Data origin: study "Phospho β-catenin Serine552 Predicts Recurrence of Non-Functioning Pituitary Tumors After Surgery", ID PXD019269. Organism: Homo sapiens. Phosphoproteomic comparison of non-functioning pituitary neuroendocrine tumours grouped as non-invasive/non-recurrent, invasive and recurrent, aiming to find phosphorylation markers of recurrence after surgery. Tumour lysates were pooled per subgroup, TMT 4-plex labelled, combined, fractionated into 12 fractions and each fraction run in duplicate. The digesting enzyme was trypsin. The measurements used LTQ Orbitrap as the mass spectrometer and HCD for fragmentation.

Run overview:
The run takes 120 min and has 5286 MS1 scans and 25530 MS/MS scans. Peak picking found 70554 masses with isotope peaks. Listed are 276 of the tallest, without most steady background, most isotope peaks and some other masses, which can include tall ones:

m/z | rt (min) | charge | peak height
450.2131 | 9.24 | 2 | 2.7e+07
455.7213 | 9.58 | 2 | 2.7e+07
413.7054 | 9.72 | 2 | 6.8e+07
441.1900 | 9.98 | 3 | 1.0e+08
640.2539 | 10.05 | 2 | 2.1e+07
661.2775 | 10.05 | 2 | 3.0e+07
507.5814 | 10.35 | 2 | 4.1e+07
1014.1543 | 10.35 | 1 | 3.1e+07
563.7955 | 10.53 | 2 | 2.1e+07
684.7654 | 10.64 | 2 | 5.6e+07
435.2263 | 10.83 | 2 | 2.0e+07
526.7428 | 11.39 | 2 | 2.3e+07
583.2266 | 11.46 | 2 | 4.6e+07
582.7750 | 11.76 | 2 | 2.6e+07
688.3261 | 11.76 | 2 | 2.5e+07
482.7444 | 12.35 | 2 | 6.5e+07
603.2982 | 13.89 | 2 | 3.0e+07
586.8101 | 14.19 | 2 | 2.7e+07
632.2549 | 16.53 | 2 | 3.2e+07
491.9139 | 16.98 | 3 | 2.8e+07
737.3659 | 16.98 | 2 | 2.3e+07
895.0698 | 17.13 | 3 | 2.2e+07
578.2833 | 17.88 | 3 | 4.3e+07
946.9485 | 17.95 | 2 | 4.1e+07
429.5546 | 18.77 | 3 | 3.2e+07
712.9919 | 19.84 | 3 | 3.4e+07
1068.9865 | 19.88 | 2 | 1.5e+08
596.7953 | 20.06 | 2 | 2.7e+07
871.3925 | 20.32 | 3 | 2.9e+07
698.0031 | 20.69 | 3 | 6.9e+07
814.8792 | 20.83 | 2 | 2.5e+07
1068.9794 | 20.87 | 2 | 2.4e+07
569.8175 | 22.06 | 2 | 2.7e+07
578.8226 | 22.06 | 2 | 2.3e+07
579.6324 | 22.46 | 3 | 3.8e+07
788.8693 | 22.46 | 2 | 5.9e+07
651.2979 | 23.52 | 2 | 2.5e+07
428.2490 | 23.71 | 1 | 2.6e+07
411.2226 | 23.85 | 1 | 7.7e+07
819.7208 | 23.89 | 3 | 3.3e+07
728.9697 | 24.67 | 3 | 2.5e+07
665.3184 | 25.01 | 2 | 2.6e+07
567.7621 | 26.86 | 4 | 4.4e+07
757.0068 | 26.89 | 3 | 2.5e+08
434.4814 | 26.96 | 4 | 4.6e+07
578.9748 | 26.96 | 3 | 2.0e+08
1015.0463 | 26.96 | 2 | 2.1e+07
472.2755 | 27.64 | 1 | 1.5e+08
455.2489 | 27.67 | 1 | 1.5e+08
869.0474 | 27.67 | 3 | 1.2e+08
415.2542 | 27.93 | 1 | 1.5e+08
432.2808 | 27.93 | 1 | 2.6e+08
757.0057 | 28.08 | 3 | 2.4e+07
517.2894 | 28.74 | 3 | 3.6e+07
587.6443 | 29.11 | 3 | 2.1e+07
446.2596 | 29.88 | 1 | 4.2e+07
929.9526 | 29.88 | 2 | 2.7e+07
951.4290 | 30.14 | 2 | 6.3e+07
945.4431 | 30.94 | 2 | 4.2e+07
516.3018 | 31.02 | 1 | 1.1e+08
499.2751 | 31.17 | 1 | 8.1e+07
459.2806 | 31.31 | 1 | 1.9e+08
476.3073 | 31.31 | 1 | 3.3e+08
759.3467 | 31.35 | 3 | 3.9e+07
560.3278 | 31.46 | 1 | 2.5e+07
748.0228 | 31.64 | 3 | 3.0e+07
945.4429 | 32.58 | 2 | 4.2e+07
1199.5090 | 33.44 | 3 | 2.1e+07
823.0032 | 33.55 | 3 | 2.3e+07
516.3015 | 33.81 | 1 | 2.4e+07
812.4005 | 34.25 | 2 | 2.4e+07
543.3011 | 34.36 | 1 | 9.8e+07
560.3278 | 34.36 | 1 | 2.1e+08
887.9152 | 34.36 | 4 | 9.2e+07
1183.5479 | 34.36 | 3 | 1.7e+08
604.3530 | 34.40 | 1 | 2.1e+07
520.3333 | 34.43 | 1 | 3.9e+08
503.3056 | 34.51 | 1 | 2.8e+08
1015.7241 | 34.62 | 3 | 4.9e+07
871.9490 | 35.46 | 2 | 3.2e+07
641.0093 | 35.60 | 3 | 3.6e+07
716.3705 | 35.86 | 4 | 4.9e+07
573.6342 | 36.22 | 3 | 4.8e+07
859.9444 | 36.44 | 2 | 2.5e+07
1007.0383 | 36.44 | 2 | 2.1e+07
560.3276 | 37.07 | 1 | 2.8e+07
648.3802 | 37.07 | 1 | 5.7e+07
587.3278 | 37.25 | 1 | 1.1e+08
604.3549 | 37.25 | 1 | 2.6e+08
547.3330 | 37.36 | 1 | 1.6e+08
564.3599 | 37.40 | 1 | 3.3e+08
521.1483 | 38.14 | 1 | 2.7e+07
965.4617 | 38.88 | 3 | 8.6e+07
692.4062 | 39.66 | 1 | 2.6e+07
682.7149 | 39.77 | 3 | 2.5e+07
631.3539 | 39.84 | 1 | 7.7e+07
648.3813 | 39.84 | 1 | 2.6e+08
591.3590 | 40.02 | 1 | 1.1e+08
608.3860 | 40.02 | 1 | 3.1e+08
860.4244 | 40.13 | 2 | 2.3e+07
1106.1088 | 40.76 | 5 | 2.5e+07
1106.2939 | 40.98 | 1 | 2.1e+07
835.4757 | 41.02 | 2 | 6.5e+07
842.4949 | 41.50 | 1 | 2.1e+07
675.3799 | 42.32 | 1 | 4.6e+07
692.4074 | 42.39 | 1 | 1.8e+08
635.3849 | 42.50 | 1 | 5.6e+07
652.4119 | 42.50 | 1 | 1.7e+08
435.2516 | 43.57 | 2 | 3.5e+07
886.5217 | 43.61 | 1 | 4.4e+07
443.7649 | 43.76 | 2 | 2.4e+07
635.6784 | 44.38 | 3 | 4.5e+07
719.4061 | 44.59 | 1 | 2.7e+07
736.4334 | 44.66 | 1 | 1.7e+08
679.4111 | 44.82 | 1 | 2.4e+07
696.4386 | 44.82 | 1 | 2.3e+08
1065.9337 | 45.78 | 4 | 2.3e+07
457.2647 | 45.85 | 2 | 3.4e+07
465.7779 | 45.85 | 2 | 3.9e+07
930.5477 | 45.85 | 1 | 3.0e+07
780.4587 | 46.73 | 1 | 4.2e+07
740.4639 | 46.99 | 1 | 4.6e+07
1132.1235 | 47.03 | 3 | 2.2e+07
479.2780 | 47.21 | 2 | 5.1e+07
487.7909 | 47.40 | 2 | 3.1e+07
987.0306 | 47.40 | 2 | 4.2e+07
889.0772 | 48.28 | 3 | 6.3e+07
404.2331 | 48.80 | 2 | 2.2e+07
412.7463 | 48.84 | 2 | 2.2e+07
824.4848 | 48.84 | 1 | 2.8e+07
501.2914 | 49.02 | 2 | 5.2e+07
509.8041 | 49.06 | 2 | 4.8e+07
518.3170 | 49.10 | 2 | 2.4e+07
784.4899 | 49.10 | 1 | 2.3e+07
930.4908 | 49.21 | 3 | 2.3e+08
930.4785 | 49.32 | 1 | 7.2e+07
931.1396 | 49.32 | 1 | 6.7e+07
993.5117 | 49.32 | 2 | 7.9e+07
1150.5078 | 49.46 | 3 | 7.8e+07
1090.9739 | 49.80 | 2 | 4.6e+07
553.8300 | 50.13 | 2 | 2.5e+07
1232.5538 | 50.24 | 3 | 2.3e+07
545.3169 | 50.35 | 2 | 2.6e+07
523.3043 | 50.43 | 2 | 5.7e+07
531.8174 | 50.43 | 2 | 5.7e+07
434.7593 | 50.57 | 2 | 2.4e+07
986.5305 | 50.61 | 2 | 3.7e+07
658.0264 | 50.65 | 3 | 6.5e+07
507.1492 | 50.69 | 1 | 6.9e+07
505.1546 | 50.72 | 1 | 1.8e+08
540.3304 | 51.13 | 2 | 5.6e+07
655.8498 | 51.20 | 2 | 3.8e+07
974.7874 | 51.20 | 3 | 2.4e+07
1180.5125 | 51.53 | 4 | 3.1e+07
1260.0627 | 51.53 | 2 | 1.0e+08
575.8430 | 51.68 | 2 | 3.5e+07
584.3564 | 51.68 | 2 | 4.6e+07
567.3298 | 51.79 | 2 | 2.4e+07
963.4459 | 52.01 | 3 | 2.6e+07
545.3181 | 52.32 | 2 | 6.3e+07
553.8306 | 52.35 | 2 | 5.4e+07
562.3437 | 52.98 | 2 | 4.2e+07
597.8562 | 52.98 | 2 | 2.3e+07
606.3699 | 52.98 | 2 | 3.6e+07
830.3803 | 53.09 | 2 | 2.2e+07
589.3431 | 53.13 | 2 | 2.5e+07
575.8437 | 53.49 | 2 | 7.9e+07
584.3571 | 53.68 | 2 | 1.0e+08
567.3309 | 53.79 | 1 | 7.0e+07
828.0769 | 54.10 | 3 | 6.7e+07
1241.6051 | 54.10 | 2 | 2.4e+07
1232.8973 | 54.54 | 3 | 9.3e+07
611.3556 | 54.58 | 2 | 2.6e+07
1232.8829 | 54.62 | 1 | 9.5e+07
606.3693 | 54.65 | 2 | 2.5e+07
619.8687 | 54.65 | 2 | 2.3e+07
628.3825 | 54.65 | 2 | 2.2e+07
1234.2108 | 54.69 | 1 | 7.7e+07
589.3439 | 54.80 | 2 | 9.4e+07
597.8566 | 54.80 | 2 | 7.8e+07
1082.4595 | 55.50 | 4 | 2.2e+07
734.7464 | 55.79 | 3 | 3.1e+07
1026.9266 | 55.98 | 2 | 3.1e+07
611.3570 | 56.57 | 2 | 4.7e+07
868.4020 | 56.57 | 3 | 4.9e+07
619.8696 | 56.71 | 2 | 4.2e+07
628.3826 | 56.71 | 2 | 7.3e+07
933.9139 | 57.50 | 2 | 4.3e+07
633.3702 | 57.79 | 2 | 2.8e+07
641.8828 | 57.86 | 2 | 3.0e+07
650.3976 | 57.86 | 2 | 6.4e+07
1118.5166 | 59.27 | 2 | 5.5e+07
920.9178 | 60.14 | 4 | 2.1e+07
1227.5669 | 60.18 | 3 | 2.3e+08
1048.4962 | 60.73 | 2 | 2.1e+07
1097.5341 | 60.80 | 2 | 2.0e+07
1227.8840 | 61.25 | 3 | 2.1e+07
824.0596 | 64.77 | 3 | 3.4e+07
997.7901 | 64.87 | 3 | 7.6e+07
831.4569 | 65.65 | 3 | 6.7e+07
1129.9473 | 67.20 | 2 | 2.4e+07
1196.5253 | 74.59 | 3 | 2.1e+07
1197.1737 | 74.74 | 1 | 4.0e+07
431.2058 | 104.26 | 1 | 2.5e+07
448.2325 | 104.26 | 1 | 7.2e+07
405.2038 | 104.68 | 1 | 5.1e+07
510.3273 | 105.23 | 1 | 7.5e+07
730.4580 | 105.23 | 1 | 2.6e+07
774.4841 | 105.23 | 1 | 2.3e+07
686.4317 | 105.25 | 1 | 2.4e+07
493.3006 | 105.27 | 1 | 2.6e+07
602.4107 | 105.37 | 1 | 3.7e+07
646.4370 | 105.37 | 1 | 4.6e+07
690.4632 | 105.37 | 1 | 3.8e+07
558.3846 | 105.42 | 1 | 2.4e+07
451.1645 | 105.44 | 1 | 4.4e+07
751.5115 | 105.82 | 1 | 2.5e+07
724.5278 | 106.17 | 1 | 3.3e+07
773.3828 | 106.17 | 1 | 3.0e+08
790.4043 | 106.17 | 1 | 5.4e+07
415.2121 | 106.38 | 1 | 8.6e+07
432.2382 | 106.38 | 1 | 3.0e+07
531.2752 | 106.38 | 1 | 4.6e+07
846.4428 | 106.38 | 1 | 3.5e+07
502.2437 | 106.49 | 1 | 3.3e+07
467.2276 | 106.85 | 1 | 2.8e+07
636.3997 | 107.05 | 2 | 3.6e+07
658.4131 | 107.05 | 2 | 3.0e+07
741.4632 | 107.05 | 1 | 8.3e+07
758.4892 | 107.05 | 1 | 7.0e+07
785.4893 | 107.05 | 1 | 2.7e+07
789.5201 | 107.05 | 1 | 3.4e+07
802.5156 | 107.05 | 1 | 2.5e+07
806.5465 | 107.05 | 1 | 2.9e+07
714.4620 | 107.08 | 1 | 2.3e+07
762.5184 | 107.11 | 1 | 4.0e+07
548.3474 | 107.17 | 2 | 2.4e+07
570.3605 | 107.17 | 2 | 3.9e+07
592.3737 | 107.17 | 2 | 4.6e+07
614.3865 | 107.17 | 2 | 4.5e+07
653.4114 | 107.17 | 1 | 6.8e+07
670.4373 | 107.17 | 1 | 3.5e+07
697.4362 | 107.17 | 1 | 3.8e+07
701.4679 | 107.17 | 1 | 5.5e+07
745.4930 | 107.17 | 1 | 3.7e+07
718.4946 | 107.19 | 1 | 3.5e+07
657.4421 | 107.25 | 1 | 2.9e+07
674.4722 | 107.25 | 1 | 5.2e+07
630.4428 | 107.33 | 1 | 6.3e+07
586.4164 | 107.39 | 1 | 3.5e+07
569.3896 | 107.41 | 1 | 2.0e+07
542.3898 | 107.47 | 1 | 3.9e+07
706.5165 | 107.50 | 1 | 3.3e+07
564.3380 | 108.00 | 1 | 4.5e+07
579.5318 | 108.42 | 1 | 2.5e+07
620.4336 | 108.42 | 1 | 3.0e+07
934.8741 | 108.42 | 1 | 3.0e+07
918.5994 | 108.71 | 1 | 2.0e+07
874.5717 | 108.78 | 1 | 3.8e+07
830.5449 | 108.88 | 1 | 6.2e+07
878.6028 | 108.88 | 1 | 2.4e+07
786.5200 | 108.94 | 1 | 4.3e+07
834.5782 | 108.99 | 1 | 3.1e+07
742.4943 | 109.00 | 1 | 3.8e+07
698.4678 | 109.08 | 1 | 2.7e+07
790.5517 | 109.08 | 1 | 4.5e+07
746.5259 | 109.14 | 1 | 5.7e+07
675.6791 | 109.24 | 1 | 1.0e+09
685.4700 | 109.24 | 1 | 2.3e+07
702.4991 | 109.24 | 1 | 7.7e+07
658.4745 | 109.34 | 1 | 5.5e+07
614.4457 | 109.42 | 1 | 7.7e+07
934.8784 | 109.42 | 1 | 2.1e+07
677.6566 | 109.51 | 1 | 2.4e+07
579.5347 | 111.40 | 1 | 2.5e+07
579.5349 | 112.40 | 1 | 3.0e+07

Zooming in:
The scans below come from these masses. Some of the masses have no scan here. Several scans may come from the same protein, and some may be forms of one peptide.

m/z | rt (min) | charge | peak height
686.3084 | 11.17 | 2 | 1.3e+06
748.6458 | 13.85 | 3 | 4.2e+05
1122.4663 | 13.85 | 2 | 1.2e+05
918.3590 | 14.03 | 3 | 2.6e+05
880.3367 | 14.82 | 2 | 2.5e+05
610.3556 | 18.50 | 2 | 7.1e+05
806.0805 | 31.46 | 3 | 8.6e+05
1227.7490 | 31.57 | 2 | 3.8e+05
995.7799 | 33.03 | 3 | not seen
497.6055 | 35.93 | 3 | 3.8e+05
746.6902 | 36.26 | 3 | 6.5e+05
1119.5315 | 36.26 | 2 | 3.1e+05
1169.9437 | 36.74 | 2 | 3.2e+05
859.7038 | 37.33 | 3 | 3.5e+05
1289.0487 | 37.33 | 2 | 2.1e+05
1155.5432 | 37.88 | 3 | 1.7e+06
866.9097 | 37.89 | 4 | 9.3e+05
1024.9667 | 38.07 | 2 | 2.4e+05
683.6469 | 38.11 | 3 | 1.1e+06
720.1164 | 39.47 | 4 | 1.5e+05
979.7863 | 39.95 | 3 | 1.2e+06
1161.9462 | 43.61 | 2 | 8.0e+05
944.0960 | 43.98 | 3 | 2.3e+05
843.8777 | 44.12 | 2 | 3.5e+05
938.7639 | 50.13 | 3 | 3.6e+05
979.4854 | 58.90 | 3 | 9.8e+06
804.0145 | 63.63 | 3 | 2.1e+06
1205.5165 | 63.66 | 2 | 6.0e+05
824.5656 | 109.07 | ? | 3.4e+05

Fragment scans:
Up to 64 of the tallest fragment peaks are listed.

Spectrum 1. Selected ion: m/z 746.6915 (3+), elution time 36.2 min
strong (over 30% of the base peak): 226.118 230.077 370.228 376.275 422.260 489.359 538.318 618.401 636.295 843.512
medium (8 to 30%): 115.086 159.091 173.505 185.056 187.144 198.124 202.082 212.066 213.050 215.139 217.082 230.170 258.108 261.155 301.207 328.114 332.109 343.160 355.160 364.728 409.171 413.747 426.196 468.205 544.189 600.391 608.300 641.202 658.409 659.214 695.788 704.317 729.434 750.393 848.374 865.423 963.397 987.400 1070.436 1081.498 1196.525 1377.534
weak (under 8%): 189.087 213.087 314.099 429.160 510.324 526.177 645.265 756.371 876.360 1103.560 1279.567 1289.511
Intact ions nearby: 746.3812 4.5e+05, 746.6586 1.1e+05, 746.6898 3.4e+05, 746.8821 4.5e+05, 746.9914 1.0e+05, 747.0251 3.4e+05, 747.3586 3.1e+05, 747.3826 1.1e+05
Putative IDs:
#1 [TMT6plex]-AS[Phospho]PAPDDTDDTPQELK[TMT6plex], 0.99
From: Interactor protein for cytohesin exchange factors 1 (IPCEF1, Q8WWN9) (or a close relative)
Fragment matches: 376.275 y1, 489.359 y2, 618.401 y3, 843.512 y5, 422.260 y5^2, 301.207 b1, 468.205 b2, 636.295 b4, 848.374 b6, 963.397 b7, 600.391 y3-18, 729.434 y4-17, 364.728 y4-18^2, 413.747 y5-17^2, 370.228 b2-98, 538.318 b4-98, 750.393 b6-98, 865.423 b7-98, 1081.498 b9-98, 1196.525 b10-98, 1377.534 b11-18, 608.300 a4, 189.087 int(DT-28), 198.124 int(PQ-28), 213.087 int(PD), 217.082 int(DT), 226.118 int(PQ), 258.108 int(QE), 314.099 int(DDT-18), 328.114 int(PDD), 332.109 int(DDT), 355.160 int(PQE), 429.160 int(PDDT), 544.189 int(PDDTD), 659.214 int(PDDTDD), 230.170 tag ion

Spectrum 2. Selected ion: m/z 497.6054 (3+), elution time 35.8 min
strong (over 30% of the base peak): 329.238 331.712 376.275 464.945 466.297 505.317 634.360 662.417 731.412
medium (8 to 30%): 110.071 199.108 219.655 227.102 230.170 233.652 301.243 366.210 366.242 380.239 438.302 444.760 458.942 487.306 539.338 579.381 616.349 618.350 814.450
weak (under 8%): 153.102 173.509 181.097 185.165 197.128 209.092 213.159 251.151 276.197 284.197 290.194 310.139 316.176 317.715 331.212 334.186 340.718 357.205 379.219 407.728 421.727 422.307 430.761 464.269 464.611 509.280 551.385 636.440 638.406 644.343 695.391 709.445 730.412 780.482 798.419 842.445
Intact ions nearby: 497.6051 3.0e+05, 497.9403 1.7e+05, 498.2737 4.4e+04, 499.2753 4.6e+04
Putative IDs:
#1 [TMT6plex]-VHLT[Phospho]PEEK[TMT6plex], 0.99
From: Hemoglobin subunit beta (HBB, P68871) (or a close relative)
Fragment matches: 376.275 y1, 505.317 y2, 634.360 y3, 731.412 y4, 366.210 y4^2, 329.238 b1, 466.297 b2, 233.652 b2^2, 579.381 b3, 290.194 b3^2, 487.306 y2-18, 616.349 y3-18, 357.205 y4-18^2, 814.450 y5-98, 407.728 y5-98^2, 464.269 y6-98^2, 662.417 b4-98, 331.712 b4-98^2, 380.239 b5-98^2, 444.760 b6-98^2, 509.280 b7-98^2, 301.243 a1, 438.302 a2, 551.385 a3, 464.945 precursor-98^3, 199.108 int(PE-28), 209.092 int(PE-18), 227.102 int(PE), 251.151 int(HL), 110.071 imm H, 230.170 tag ion

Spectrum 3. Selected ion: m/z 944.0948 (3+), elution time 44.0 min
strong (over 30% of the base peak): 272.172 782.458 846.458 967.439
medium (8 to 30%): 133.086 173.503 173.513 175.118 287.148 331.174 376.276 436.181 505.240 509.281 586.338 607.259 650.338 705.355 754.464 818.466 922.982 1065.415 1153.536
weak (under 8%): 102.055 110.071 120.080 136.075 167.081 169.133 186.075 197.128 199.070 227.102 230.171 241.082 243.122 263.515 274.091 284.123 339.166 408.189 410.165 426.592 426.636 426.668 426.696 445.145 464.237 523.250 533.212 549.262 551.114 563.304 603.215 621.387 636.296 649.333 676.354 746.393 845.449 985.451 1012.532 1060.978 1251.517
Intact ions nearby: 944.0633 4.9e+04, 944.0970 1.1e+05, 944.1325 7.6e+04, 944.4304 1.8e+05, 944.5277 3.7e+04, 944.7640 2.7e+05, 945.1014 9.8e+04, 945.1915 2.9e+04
Putative IDs:
#1 [TMT6plex]-SM[Oxidation]VSPVPS[Phospho]PTGTISVPNSC[Carbamidomethyl]PAS[Phospho]PR, 0.80
From: Forkhead box protein K1 (FOXK1, P85037), if the peptide is right
Fragment matches: 175.118 y1, 272.172 y2, 607.259 y5, 1065.415 y9, 533.212 y9^2, 1251.517 y11, 464.237 b2, 563.304 b3, 650.338 b4, 846.458 b6, 509.281 y5-98, 967.439 y9-98, 1153.536 y11-98, 586.338 b4-64, 782.458 b6-64, 1012.532 b8-98, 818.466 a6, 169.133 int(PV-28), 197.128 int(PV), 230.171 tag ion

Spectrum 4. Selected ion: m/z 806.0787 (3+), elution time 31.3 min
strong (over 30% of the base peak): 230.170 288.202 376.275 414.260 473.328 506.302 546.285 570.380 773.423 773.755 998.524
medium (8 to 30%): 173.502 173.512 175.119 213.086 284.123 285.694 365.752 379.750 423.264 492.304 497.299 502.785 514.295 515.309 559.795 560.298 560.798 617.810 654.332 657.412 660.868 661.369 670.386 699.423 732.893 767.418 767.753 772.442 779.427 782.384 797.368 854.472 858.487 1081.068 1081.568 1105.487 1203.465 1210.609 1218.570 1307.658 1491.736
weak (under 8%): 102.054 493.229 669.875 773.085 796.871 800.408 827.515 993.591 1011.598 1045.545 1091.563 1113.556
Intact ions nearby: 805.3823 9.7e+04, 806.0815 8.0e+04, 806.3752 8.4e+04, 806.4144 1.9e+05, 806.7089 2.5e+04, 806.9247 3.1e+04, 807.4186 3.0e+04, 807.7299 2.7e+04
Putative IDs:
#1 [TMT6plex]-GNK[TMT6plex]S[Phospho]PSPPDGSPAATPEIR, 0.95
From: Myc box-dependent-interacting protein 1 (BIN1, O00499)
Fragment matches: 175.119 y1, 288.202 y2, 514.295 y4, 854.472 y8, 998.524 y10, 1113.556 y11, 1210.609 y12, 1307.658 y13, 654.332 y13^2, 1491.736 y15, 379.750 b3^2, 827.515 b4-98, 414.260 b4-98^2, 1011.598 b6-98, 1091.563 b6-18, 506.302 b6-98^2, 546.285 b6-18^2, 660.868 b9-98^2, 732.893 b11-98^2, 773.423 precursor-98^3, 800.408 precursor-17^3, 213.086 int(PD), 102.054 imm E, 230.170 tag ion, 661.369 b9-98^2 iso1, 773.755 precursor-98^3 iso1

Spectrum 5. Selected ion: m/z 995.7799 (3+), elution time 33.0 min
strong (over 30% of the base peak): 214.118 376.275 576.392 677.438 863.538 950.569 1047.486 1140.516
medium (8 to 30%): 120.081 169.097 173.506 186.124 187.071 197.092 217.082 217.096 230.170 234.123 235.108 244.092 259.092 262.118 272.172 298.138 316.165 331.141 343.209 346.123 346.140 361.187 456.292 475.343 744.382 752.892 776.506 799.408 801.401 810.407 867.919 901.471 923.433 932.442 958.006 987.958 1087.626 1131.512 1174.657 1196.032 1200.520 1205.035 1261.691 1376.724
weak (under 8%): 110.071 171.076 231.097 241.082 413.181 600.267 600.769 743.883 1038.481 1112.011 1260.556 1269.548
Putative IDs:
#1 VNFSEEGETEEDDQDSSHSSVTTVK[TMT6plex], 0.99
From: Torsin-1A-interacting protein 1 (TOR1AIP1, Q5JTV8)
Fragment matches: 376.275 y1, 475.343 y2, 576.392 y3, 677.438 y4, 776.506 y5, 863.538 y6, 950.569 y7, 1087.626 y8, 1174.657 y9, 1261.691 y10, 1376.724 y11, 752.892 y12^2, 810.407 y13^2, 867.919 y14^2, 932.442 y15^2, 1047.486 y17^2, 1112.011 y18^2, 1140.516 y19^2, 1205.035 y20^2, 1269.548 y21^2, 214.118 b2, 361.187 b3, 743.883 y12-18^2, 744.382 y12-17^2, 801.401 y13-18^2, 923.433 y15-18^2, 987.958 y16-18^2, 1038.481 y17-18^2, 1131.512 y19-18^2, 1196.032 y20-18^2, 1260.556 y21-18^2, 197.092 b2-17, 186.124 a2, 187.071 int(EG), 217.082 int(SE), 217.096 int(FS-18), 231.097 int(ET), 234.123 int(NF-28), 235.108 int(FS), 241.082 int(EE-18), 244.092 int(DQ), 259.092 int(EE), 262.118 int(NF), 346.123 int(SEE), 110.071 imm H, 120.081 imm F, 230.170 tag ion

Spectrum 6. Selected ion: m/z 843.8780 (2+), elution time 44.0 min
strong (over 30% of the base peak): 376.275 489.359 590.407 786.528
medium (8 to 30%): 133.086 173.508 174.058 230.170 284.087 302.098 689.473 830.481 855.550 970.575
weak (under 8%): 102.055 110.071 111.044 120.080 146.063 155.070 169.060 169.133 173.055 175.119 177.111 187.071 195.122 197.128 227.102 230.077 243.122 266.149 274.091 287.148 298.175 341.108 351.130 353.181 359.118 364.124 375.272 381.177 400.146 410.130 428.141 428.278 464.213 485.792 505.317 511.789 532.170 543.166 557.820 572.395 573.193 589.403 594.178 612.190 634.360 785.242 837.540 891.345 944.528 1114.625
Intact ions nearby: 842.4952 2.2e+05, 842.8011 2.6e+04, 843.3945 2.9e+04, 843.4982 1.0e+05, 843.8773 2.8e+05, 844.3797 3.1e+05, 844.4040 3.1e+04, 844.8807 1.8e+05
Putative IDs:
#1 [Acetyl]-MEGDGSDS[Phospho]PVTIK[TMT6plex], 0.99
From: Isoform 4 of E3 ubiquitin-protein ligase TRIM36 (TRIM36, Q9NQ86-4)
Fragment matches: 376.275 y1, 489.359 y2, 590.407 y3, 689.473 y4, 786.528 y5, 174.058 b1, 532.170 b5, 572.395 y3-18, 855.550 y6-98, 428.278 y6-98^2, 970.575 y7-98, 485.792 y7-98^2, 1114.625 y9-98, 557.820 y9-98^2, 146.063 a1, 169.060 int(EG-18), 169.133 int(PV-28), 173.055 int(GD), 187.071 int(EG), 197.128 int(PV), 230.077 int(GDG), 284.087 int(EGD-18), 298.175 int(PVT), 302.098 int(EGD), 359.118 int(EGDG), 364.124 int(S[Phospho]PV), 102.055 imm E, 230.170 tag ion

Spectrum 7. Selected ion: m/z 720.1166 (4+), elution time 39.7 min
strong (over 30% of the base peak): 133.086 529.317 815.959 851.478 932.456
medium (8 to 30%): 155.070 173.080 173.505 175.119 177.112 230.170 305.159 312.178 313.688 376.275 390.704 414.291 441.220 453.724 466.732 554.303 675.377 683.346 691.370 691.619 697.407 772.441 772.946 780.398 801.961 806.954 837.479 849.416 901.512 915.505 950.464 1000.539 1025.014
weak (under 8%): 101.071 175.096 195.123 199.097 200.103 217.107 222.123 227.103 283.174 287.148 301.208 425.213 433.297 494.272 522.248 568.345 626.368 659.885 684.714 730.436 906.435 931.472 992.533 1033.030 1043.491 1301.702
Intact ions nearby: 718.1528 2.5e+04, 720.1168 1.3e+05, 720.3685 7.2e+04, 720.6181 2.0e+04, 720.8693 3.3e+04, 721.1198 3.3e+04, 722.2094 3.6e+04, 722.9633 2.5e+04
Putative IDs:
#1 [TMT6plex]-ALDPAPLARPSPAGSAQTS[Phospho]PELEHR, 0.99
From: Transmembrane protein 266 (TMEM266, Q2M3C6)
Fragment matches: 175.119 y1, 312.178 y2, 441.220 y3, 554.303 y4, 683.346 y5, 780.398 y6, 390.704 y6^2, 301.208 b1, 414.291 b2, 529.317 b3, 626.368 b4, 697.407 b5, 659.885 b11^2, 772.441 b14^2, 815.959 b15^2, 851.478 b16^2, 915.505 b17^2, 849.416 y7-98, 425.213 y7-98^2, 950.464 y8-98, 806.954 b15-18^2, 1000.539 b19-98^2, 200.103 int(AQ), 227.103 int(PE), 101.071 imm Q, 230.170 tag ion, 772.946 b14^2 iso1

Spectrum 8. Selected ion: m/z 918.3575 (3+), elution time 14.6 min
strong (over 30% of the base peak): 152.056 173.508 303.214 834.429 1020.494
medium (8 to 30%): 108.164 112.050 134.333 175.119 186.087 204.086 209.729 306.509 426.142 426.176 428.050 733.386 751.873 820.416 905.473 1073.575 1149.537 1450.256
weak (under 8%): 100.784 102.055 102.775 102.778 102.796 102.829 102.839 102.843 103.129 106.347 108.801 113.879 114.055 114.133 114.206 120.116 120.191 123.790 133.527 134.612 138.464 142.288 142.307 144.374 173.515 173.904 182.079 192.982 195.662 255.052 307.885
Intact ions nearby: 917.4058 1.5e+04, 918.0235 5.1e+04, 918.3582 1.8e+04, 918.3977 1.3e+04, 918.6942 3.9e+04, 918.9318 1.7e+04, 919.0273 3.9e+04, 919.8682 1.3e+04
Putative IDs: unknown

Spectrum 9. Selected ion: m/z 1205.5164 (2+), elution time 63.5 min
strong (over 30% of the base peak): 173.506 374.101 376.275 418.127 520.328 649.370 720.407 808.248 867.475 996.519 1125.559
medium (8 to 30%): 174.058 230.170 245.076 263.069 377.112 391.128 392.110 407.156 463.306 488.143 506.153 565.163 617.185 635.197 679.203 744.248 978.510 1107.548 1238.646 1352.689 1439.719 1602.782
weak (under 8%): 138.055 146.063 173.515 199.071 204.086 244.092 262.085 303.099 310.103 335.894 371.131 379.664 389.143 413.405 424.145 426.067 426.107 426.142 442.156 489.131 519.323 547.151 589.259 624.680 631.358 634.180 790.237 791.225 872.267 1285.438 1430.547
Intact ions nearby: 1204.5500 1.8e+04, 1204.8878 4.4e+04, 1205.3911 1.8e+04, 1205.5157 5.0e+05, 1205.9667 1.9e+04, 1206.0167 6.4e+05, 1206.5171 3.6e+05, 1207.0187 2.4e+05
Putative IDs:
#1 [Acetyl]-MEDM[Oxidation]NEYSNIEEFAEGSK[TMT6plex], 0.99
From: Heterogeneous nuclear ribonucleoprotein D-like (HNRNPDL, O14979)
Fragment matches: 376.275 y1, 463.306 y2, 520.328 y3, 649.370 y4, 720.407 y5, 867.475 y6, 996.519 y7, 1125.559 y8, 1238.646 y9, 1352.689 y10, 1439.719 y11, 1602.782 y12, 174.058 b1, 303.099 b2, 418.127 b3, 565.163 b4, 679.203 b5, 808.248 b6, 631.358 y4-18, 978.510 y7-18, 1107.548 y8-18, 547.151 b4-18, 744.248 b6-64, 790.237 b6-18, 791.225 b6-17, 146.063 a1, 244.092 int(NE), 245.076 int(ED), 262.085 int(M[Oxidation]N), 263.069 int(DM[Oxidation]), 374.101 int(EDM[Oxidation]-18), 377.112 int(DM[Oxidation]N), 389.143 int(NEY-18), 391.128 int(M[Oxidation]NE), 392.110 int(EDM[Oxidation]), 407.156 int(NEY), 506.153 int(EDM[Oxidation]N), 230.170 tag ion

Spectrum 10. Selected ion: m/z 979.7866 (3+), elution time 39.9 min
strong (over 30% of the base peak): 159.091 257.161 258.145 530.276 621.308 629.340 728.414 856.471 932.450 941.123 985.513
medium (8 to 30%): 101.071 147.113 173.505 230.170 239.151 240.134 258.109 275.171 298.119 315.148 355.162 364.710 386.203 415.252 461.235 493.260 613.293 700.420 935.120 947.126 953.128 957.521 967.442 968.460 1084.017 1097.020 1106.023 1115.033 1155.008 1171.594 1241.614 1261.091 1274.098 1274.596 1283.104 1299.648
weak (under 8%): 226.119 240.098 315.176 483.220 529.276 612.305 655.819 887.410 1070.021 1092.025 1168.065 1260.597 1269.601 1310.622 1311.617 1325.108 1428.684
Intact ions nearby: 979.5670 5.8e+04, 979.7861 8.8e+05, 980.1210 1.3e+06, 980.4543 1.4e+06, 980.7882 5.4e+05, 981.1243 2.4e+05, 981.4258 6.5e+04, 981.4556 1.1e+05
Putative IDs: unidentified

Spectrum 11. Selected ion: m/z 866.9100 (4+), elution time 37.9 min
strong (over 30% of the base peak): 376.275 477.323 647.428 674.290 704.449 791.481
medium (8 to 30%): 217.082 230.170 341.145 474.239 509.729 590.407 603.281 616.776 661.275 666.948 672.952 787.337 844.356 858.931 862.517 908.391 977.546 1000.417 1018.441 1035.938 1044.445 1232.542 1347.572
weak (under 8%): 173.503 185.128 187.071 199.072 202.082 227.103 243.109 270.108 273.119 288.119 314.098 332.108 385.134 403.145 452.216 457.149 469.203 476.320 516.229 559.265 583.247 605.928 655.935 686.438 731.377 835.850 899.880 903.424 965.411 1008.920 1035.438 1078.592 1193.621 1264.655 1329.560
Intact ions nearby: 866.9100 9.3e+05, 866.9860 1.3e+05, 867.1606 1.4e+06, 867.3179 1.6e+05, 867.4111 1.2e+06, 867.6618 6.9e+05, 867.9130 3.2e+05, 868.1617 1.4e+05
Putative IDs:
#1 EDEK[TMT6plex]GDDVDDPENQNSALADTDASGGLTK[TMT6plex], 0.99
From: A-kinase anchor protein 12 (AKAP12, Q02952)
Fragment matches: 376.275 y1, 477.323 y2, 590.407 y3, 647.428 y4, 704.449 y5, 791.481 y6, 862.517 y7, 977.546 y8, 1078.592 y9, 1193.621 y10, 1264.655 y11, 731.377 b4, 903.424 b6, 452.216 b6^2, 1018.441 b7, 509.729 b7^2, 559.265 b8^2, 1232.542 b9, 616.776 b9^2, 1347.572 b10, 674.290 b10^2, 787.337 b12^2, 844.356 b13^2, 908.391 b14^2, 965.411 b15^2, 1008.920 b16^2, 1044.445 b17^2, 686.438 y5-18, 1329.560 b10-18, 835.850 b13-17^2, 899.880 b14-17^2, 1000.417 b16-17^2, 1035.438 b17-18^2, 1035.938 b17-17^2, 217.082 a2, 185.128 int(AL), 187.071 int(AD), 202.082 int(NS), 227.103 int(PE), 243.109 int(NQ), 270.108 int(ADT-18), 273.119 int(NSA), 288.119 int(ADT), 314.098 int(DTD-18), 332.108 int(DTD), 341.145 int(PEN), 403.145 int(ADTD), 469.203 int(PENQ), 583.247 int(PENQN), 230.170 tag ion

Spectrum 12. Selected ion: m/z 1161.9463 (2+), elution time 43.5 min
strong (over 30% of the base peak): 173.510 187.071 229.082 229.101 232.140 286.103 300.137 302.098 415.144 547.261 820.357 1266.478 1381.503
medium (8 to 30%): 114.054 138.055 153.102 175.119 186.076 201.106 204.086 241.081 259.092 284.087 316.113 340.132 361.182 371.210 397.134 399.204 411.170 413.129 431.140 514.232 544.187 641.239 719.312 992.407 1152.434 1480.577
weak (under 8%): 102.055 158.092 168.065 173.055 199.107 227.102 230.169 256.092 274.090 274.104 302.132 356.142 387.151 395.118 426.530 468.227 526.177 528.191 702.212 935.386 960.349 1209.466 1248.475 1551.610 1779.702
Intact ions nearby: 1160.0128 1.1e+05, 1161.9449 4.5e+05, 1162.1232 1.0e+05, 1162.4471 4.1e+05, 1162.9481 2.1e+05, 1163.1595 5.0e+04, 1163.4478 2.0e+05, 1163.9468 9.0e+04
Putative IDs:
#1 [Acetyl]-ADGEEPMAVDGGC[Carbamidomethyl]GDTGDWEGR, 0.99
From: Isoform 2 of NEDD8-activating enzyme E1 catalytic subunit (UBA3, Q8TBC4-2)
Fragment matches: 175.119 y1, 232.140 y2, 361.182 y3, 547.261 y4, 719.312 y6, 820.357 y7, 935.386 y8, 992.407 y9, 1152.434 y10, 1209.466 y11, 1266.478 y12, 1381.503 y13, 1480.577 y14, 1551.610 y15, 1779.702 y17, 114.054 b1, 229.082 b2, 286.103 b3, 415.144 b4, 544.187 b5, 641.239 b6, 158.092 y1-17, 1248.475 y12-18, 397.134 b4-18, 526.177 b5-18, 387.151 a4, 173.055 int(DG), 187.071 int(GE), 199.107 int(EP-28), 201.106 int(PM-28), 227.102 int(EP), 229.101 int(PM), 241.081 int(EE-18), 256.092 int(GDT-18), 259.092 int(EE), 274.104 int(GDT), 284.087 int(DGE-18), 300.137 int(PMA), 302.098 int(DGE), 316.113 int(GEE), 356.142 int(EEP), 399.204 int(PMAV), 431.140 int(DGEE), 514.232 int(PMAVD), 102.055 imm E

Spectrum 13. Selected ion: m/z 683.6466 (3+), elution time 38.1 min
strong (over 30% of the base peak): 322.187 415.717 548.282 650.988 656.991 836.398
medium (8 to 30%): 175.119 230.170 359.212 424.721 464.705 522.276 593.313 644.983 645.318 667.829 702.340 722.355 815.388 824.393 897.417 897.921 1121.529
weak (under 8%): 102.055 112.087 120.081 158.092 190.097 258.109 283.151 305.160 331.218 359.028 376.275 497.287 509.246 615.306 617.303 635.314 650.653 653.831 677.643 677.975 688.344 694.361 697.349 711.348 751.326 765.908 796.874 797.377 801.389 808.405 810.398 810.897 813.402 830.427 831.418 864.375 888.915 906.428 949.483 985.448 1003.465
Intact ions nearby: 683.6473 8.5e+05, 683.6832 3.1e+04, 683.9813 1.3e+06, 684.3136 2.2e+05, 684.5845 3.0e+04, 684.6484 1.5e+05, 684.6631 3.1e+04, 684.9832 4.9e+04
Putative IDs:
#1 [TMT6plex]-EYAENIGDGRS[Phospho]PEFR, 0.99
From: Beta-catenin-like protein 1 (CTNNBL1, Q8WYA6)
Fragment matches: 175.119 y1, 322.187 y2, 548.282 y4, 464.705 y7^2, 359.212 b1, 522.276 b2, 593.313 b3, 722.355 b4, 836.398 b5, 949.483 b6, 1121.529 b8, 667.829 b10^2, 751.326 b11^2, 864.375 b13^2, 158.092 y1-17, 305.160 y2-17, 617.303 y5-98, 830.427 y7-98, 415.717 y7-98^2, 615.306 y11-98^2, 796.874 y14-98^2, 702.340 b11-98^2, 815.388 b13-98^2, 888.915 b14-98^2, 331.218 a1, 694.361 a4, 808.405 a5, 650.988 precursor-98^3, 677.643 precursor-18^3, 677.975 precursor-17^3, 102.055 imm E, 112.087 imm R-17, 120.081 imm F, 230.170 tag ion, 797.377 y14-98^2 iso1

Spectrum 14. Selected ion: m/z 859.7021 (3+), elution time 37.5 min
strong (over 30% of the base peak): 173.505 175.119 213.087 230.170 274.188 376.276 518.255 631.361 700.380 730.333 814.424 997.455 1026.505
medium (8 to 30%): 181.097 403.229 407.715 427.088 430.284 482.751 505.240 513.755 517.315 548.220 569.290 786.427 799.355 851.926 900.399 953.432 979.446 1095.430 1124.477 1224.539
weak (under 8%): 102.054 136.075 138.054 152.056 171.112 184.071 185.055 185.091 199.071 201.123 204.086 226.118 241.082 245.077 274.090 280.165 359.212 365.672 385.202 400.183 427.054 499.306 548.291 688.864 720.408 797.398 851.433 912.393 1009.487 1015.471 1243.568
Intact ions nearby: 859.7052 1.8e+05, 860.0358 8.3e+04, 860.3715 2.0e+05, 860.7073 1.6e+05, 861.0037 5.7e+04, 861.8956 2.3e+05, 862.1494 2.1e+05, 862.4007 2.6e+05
Putative IDs:
#1 [TMT6plex]-SLSNS[Phospho]NPDISGTPTS[Phospho]PDDEVR, 0.98
From: Dedicator of cytokinesis protein 7 (DOCK7, Q96N67)
Fragment matches: 175.119 y1, 274.188 y2, 403.229 y3, 518.255 y4, 730.333 y6, 365.672 y6^2, 1095.430 y9, 548.220 y9^2, 430.284 b2, 517.315 b3, 631.361 b4, 912.393 b6, 1124.477 b8, 799.355 y7-98, 400.183 y7-98^2, 900.399 y8-98, 997.455 y9-98, 499.306 b3-18, 700.380 b5-98, 814.424 b6-98, 1026.505 b8-98, 185.091 int(PD-28), 201.123 int(LS), 213.087 int(PD), 245.077 int(DE), 102.054 imm E, 230.170 tag ion

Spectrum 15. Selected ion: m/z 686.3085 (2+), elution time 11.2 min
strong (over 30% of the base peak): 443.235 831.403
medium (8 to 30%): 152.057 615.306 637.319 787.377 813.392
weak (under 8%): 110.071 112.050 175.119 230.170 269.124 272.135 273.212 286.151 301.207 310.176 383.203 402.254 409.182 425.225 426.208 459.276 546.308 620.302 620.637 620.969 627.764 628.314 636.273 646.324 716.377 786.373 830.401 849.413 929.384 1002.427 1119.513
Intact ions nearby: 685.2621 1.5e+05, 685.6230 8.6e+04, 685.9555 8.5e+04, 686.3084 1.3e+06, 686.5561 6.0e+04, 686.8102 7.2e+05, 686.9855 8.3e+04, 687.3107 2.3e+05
Putative IDs:
#1 [TMT6plex]-ATGSTS[Phospho]DPGNR, 0.70
#2 [TMT6plex]-ATGST[Phospho]SDPGNR, 0.25
The fragments leave the site open.
From: Ubiquitin carboxyl-terminal hydrolase CYLD (CYLD, Q9NQC7)
Fragment matches under the best match: 175.119 y1, 443.235 y4, 301.207 b1, 402.254 b2, 459.276 b3, 546.308 b4, 929.384 b7, 272.135 y2-17, 425.225 y4-18, 426.208 y4-17, 716.377 b6-98, 831.403 b7-98, 273.212 a1, 637.319 precursor-98^2, 269.124 int(PGN), 230.170 tag ion

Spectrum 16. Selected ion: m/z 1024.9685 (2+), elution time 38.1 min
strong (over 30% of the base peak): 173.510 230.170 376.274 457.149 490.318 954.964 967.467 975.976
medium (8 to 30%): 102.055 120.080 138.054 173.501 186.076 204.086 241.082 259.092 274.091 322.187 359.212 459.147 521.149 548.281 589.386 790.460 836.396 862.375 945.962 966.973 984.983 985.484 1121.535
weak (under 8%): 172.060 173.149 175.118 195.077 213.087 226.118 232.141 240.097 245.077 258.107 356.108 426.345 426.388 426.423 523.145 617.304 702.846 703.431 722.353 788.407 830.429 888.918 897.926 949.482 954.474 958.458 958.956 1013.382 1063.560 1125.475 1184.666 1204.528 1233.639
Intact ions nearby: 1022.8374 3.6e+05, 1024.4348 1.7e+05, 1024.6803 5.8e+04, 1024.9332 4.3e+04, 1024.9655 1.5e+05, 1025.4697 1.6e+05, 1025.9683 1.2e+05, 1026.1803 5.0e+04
The same neutral mass as scan 13, in a different charge state and at about the same time. Recurring here: that scan's b1, b4, b5, b6, b8, y1, y2 and y4.
Putative IDs:
#1 [TMT6plex]-EYAENIGDGRS[Phospho]PEFR, 0.99
From: Beta-catenin-like protein 1 (CTNNBL1, Q8WYA6)
Fragment matches: 175.118 y1, 322.187 y2, 548.281 y4, 359.212 b1, 722.353 b4, 836.396 b5, 949.482 b6, 1121.535 b8, 617.304 y5-98, 830.429 y7-98, 888.918 b14-98^2, 975.976 precursor-98^2, 102.055 imm E, 120.080 imm F, 230.170 tag ion

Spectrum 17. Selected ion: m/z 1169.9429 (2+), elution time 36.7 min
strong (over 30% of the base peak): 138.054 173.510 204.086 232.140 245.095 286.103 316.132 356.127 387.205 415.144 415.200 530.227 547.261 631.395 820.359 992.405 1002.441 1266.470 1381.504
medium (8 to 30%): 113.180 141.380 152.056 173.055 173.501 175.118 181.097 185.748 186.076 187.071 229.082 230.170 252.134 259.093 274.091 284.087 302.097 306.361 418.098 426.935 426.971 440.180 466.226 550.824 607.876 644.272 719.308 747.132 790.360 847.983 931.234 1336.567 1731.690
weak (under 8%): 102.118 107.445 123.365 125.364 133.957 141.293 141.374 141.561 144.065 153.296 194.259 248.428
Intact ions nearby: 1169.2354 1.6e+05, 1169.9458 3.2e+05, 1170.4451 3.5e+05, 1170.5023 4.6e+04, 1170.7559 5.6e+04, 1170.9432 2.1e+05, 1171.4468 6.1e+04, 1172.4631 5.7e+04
Relative to scan 12, the neutral mass is about 15.99 Da heavier. The peaks in common include that scan's y1, y2, y4, y6, y7, y9, y12 and y13.
Putative IDs:
#1 [Acetyl]-ADGEEPM[Oxidation]AVDGGC[Carbamidomethyl]GDTGDWEGR, 0.99
From: Isoform 2 of NEDD8-activating enzyme E1 catalytic subunit (UBA3, Q8TBC4-2)
Fragment matches: 175.118 y1, 232.140 y2, 547.261 y4, 719.308 y6, 820.359 y7, 992.405 y9, 1266.470 y12, 1381.504 y13, 229.082 b2, 286.103 b3, 415.144 b4, 644.272 y5-18, 1731.690 y17-64, 284.087 int(DGE-18), 302.097 int(DGE), 316.132 int(PM[Oxidation]A), 415.200 int(PM[Oxidation]AV), 530.227 int(PM[Oxidation]AVD)

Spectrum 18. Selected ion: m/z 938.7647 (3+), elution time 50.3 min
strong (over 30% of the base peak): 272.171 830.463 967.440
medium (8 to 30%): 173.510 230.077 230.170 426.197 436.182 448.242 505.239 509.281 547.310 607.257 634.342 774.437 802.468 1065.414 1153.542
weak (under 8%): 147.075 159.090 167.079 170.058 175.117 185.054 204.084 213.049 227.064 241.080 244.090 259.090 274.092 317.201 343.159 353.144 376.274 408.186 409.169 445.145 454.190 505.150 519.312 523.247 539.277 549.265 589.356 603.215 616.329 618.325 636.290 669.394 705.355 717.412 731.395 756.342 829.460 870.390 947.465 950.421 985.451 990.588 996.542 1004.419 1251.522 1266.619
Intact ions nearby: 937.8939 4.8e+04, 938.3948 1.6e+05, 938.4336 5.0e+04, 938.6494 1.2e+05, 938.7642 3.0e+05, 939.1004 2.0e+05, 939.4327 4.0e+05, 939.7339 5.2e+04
Putative IDs:
#1 [TMT6plex]-SMVSPVPS[Phospho]PTGTISVPNSC[Carbamidomethyl]PAS[Phospho]PR, 0.90
From: Forkhead box protein K1 (FOXK1, P85037)
Fragment matches: 175.117 y1, 272.171 y2, 607.257 y5, 1065.414 y9, 1251.522 y11, 317.201 b1, 448.242 b2, 547.310 b3, 634.342 b4, 731.395 b5, 830.463 b6, 509.281 y5-98, 756.342 y7-98, 870.390 y8-98, 967.440 y9-98, 1153.542 y11-98, 1266.619 y12-98, 616.329 b4-18, 996.542 b8-98, 519.312 a3, 802.468 a6, 230.170 tag ion

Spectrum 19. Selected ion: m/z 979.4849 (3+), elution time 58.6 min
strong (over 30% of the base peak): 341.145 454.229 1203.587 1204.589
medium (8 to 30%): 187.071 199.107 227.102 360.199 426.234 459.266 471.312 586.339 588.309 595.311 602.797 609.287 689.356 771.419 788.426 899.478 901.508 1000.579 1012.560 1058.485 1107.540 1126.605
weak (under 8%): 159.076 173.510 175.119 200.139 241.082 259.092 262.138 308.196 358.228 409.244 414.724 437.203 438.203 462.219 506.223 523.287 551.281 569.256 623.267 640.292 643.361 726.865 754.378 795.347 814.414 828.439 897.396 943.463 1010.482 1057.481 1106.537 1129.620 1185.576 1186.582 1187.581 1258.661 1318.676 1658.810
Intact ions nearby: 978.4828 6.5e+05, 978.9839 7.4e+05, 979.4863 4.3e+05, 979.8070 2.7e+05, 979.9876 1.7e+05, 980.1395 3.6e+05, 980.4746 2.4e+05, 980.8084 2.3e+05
Putative IDs:
#1 [TMT6plex]-GALNGQGALNS[Phospho]QEEEEVIVTEVGQR, 0.90
From: A-kinase anchor protein 12 (AKAP12, Q02952)
Fragment matches: 175.119 y1, 360.199 y3, 459.266 y4, 588.309 y5, 689.356 y6, 788.426 y7, 901.508 y8, 1000.579 y9, 1129.620 y10, 1258.661 y11, 358.228 b2, 471.312 b3, 897.396 y15-18^2

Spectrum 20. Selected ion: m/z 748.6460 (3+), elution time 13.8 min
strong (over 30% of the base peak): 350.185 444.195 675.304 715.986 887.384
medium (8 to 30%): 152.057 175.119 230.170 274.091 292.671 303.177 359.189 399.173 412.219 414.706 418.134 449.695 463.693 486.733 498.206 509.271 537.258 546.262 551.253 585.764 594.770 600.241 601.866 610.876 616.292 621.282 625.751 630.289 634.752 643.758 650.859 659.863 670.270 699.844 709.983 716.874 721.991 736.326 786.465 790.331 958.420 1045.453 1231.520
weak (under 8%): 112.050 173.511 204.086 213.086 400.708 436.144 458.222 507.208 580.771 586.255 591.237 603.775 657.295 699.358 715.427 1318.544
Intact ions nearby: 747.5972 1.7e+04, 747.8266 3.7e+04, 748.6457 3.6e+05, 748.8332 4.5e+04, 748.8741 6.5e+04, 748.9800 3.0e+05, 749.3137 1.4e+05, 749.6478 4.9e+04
Putative IDs:
#1 [TMT6plex]-RES[Phospho]DESGESAPDEGGEGAR, 0.99
From: Autophagy-related protein 9A (ATG9A, Q7Z3C6)
Fragment matches: 175.119 y1, 303.177 y3, 546.262 y6, 675.304 y7, 790.331 y8, 887.384 y9, 444.195 y9^2, 958.420 y10, 1045.453 y11, 1231.520 y13, 1318.544 y14, 399.173 b4^2, 463.693 b5^2, 507.208 b6^2, 600.241 b8^2, 643.758 b9^2, 657.295 y7-18, 292.671 b3-98^2, 699.358 b4-98, 350.185 b4-98^2, 414.706 b5-98^2, 458.222 b6-98^2, 498.206 b6-18^2, 486.733 b7-98^2, 551.253 b8-98^2, 591.237 b8-18^2, 594.770 b9-98^2, 634.752 b9-18^2, 630.289 b10-98^2, 670.270 b10-18^2, 736.326 b12-98^2, 715.986 precursor-98^3, 213.086 int(PD), 230.170 tag ion

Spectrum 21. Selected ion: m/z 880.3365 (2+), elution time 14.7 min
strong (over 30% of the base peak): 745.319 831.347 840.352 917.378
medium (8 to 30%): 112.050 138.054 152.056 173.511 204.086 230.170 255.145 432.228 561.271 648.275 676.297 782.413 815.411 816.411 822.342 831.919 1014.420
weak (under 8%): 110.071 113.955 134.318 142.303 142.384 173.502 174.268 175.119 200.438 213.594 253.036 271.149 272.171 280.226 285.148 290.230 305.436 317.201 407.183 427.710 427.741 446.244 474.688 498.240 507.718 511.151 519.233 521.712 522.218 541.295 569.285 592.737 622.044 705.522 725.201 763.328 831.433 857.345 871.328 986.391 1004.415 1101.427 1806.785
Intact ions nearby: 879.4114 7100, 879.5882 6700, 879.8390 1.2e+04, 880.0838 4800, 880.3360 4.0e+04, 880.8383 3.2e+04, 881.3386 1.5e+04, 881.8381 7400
Putative IDs:
#1 [TMT6plex]-SEDDS[Phospho]PGDESC[Carbamidomethyl]PR, 0.99
From: Lysosomal-trafficking regulator (LYST, Q99698)
Fragment matches: 175.119 y1, 272.171 y2, 519.233 y4, 648.275 y5, 917.378 y8, 317.201 b1, 446.244 b2, 561.271 b3, 676.297 b4, 255.145 y2-17, 986.391 y9-98, 1101.427 y10-98, 745.319 b5-98, 1014.420 b8-98, 831.347 precursor-98^2, 871.328 precursor-18^2, 230.170 tag ion

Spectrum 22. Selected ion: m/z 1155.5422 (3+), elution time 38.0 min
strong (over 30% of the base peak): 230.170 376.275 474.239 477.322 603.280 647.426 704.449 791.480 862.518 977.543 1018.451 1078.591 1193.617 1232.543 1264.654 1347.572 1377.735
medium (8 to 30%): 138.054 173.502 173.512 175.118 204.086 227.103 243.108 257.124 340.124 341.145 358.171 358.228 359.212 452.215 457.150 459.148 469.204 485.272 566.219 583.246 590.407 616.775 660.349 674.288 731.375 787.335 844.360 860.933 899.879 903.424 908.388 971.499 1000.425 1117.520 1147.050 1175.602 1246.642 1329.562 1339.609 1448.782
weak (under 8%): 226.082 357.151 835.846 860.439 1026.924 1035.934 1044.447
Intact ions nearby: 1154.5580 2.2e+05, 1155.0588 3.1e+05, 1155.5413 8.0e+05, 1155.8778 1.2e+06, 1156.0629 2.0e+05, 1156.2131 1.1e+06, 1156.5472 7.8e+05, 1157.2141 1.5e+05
Same neutral mass as scan 11, at another charge and at about the same time. Recurring here: that scan's y4, y5, y6, y7, y8, y9, y10 and y11.
Putative IDs:
#1 EDEK[TMT6plex]GDDVDDPENQNSALADTDASGGLTK[TMT6plex], 0.99
From: A-kinase anchor protein 12 (AKAP12, Q02952)
Fragment matches: 376.275 y1, 477.322 y2, 590.407 y3, 647.426 y4, 704.449 y5, 791.480 y6, 862.518 y7, 977.543 y8, 1078.591 y9, 1193.617 y10, 1264.654 y11, 1377.735 y12, 1448.782 y13, 731.375 b4, 903.424 b6, 452.215 b6^2, 1018.451 b7, 1117.520 b8, 1232.543 b9, 616.775 b9^2, 1347.572 b10, 674.288 b10^2, 787.335 b12^2, 844.360 b13^2, 908.388 b14^2, 1044.447 b17^2, 1175.602 y10-18, 1246.642 y11-18, 1329.562 b10-18, 835.846 b13-17^2, 899.879 b14-17^2, 1035.934 b17-17^2, 227.103 int(PE), 243.108 int(NQ), 341.145 int(PEN), 357.151 int(NQN), 469.204 int(PENQ), 583.246 int(PENQN), 230.170 tag ion

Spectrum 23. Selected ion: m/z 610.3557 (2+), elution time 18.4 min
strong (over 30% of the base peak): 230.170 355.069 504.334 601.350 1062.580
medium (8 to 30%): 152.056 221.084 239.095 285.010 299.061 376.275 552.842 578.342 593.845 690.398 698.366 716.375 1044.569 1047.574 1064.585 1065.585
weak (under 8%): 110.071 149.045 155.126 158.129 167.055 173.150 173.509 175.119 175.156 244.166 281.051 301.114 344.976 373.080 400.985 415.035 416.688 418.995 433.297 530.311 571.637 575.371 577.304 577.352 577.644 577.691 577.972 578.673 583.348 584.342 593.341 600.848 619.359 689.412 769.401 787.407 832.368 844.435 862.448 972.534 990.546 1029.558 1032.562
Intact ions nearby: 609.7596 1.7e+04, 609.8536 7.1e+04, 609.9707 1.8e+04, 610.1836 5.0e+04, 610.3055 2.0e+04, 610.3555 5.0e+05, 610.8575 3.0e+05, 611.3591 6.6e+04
Putative IDs:
#1 [TMT6plex]-ATAQDAGK[TMT6plex], 0.75
#2 [TMT6plex]-ATQADAGK[TMT6plex], 0.15
The order of two neighbouring residues is in doubt.
From: B-lymphocyte antigen CD19 (CD19, P15391), if the peptide is right
Fragment matches under the best match: 376.275 y1, 433.297 y2, 504.334 y3, 619.359 y4, 601.350 b4, 716.375 b5, 787.407 b6, 844.435 b7, 698.366 b5-18, 769.401 b6-18, 230.170 tag ion

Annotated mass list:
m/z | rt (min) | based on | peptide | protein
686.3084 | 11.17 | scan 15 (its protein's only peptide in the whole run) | [TMT6plex]-ATGSTS[Phospho]DPGNR (site uncertain) | CYLD (rests on one peptide)
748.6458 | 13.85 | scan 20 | [TMT6plex]-RES[Phospho]DESGESAPDEGGEGAR | ATG9A
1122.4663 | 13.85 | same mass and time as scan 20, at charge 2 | [TMT6plex]-RES[Phospho]DESGESAPDEGGEGAR | ATG9A
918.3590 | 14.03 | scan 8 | no label | -
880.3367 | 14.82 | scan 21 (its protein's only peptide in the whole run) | [TMT6plex]-SEDDS[Phospho]PGDESC[Carbamidomethyl]PR | LYST (rests on one peptide)
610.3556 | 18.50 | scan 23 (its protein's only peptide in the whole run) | [TMT6plex]-ATAQDAGK[TMT6plex] (uncertain) | CD19, if the peptide is right (rests on one peptide)
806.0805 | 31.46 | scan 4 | [TMT6plex]-GNK[TMT6plex]S[Phospho]PSPPDGSPAATPEIR | BIN1
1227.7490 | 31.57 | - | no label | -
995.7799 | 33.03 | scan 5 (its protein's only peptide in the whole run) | VNFSEEGETEEDDQDSSHSSVTTVK[TMT6plex] | TOR1AIP1 (rests on one peptide)
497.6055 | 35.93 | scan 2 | [TMT6plex]-VHLT[Phospho]PEEK[TMT6plex] | HBB (or a close relative)
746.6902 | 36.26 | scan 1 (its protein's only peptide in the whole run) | [TMT6plex]-AS[Phospho]PAPDDTDDTPQELK[TMT6plex] | IPCEF1 (or a close relative) (rests on one peptide)
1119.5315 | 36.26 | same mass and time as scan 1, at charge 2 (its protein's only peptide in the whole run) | [TMT6plex]-AS[Phospho]PAPDDTDDTPQELK[TMT6plex] | IPCEF1 (or a close relative) (rests on one peptide)
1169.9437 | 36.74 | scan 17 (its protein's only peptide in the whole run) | [Acetyl]-ADGEEPM[Oxidation]AVDGGC[Carbamidomethyl]GDTGDWEGR | UBA3 (rests on one peptide)
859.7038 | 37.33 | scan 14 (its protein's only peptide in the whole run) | [TMT6plex]-SLSNS[Phospho]NPDISGTPTS[Phospho]PDDEVR | DOCK7 (rests on one peptide)
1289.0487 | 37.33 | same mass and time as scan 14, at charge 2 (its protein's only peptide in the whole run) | [TMT6plex]-SLSNS[Phospho]NPDISGTPTS[Phospho]PDDEVR | DOCK7 (rests on one peptide)
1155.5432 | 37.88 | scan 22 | EDEK[TMT6plex]GDDVDDPENQNSALADTDASGGLTK[TMT6plex] | AKAP12
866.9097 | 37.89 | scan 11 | EDEK[TMT6plex]GDDVDDPENQNSALADTDASGGLTK[TMT6plex] | AKAP12
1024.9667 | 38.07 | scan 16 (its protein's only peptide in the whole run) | [TMT6plex]-EYAENIGDGRS[Phospho]PEFR | CTNNBL1 (rests on one peptide)
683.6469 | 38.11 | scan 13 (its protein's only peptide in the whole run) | [TMT6plex]-EYAENIGDGRS[Phospho]PEFR | CTNNBL1 (rests on one peptide)
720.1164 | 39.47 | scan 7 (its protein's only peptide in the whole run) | [TMT6plex]-ALDPAPLARPSPAGSAQTS[Phospho]PELEHR | TMEM266 (rests on one peptide)
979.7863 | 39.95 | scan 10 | no label | -
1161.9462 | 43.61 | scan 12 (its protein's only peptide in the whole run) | [Acetyl]-ADGEEPMAVDGGC[Carbamidomethyl]GDTGDWEGR | UBA3 (rests on one peptide)
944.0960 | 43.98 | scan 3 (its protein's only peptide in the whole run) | [TMT6plex]-SM[Oxidation]VSPVPS[Phospho]PTGTISVPNSC[Carbamidomethyl]PAS[Phospho]PR (uncertain) | FOXK1, if the peptide is right (rests on one peptide)
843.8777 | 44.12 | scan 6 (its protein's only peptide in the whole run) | [Acetyl]-MEGDGSDS[Phospho]PVTIK[TMT6plex] | TRIM36 (rests on one peptide)
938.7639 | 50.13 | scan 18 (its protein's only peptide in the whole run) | [TMT6plex]-SMVSPVPS[Phospho]PTGTISVPNSC[Carbamidomethyl]PAS[Phospho]PR | FOXK1 (rests on one peptide)
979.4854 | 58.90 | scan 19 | [TMT6plex]-GALNGQGALNS[Phospho]QEEEEVIVTEVGQR | AKAP12
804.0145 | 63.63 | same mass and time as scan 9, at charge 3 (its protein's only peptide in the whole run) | [Acetyl]-MEDM[Oxidation]NEYSNIEEFAEGSK[TMT6plex] | HNRNPDL (rests on one peptide)
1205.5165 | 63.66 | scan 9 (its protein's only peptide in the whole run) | [Acetyl]-MEDM[Oxidation]NEYSNIEEFAEGSK[TMT6plex] | HNRNPDL (rests on one peptide)
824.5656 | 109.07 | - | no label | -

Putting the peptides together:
- Scans 11, 19 and 22: 2 peptides of A-kinase anchor protein 12 (AKAP12, Q02952). These scans cover residues 86-110 and 1697-1725 of its 1782 residues.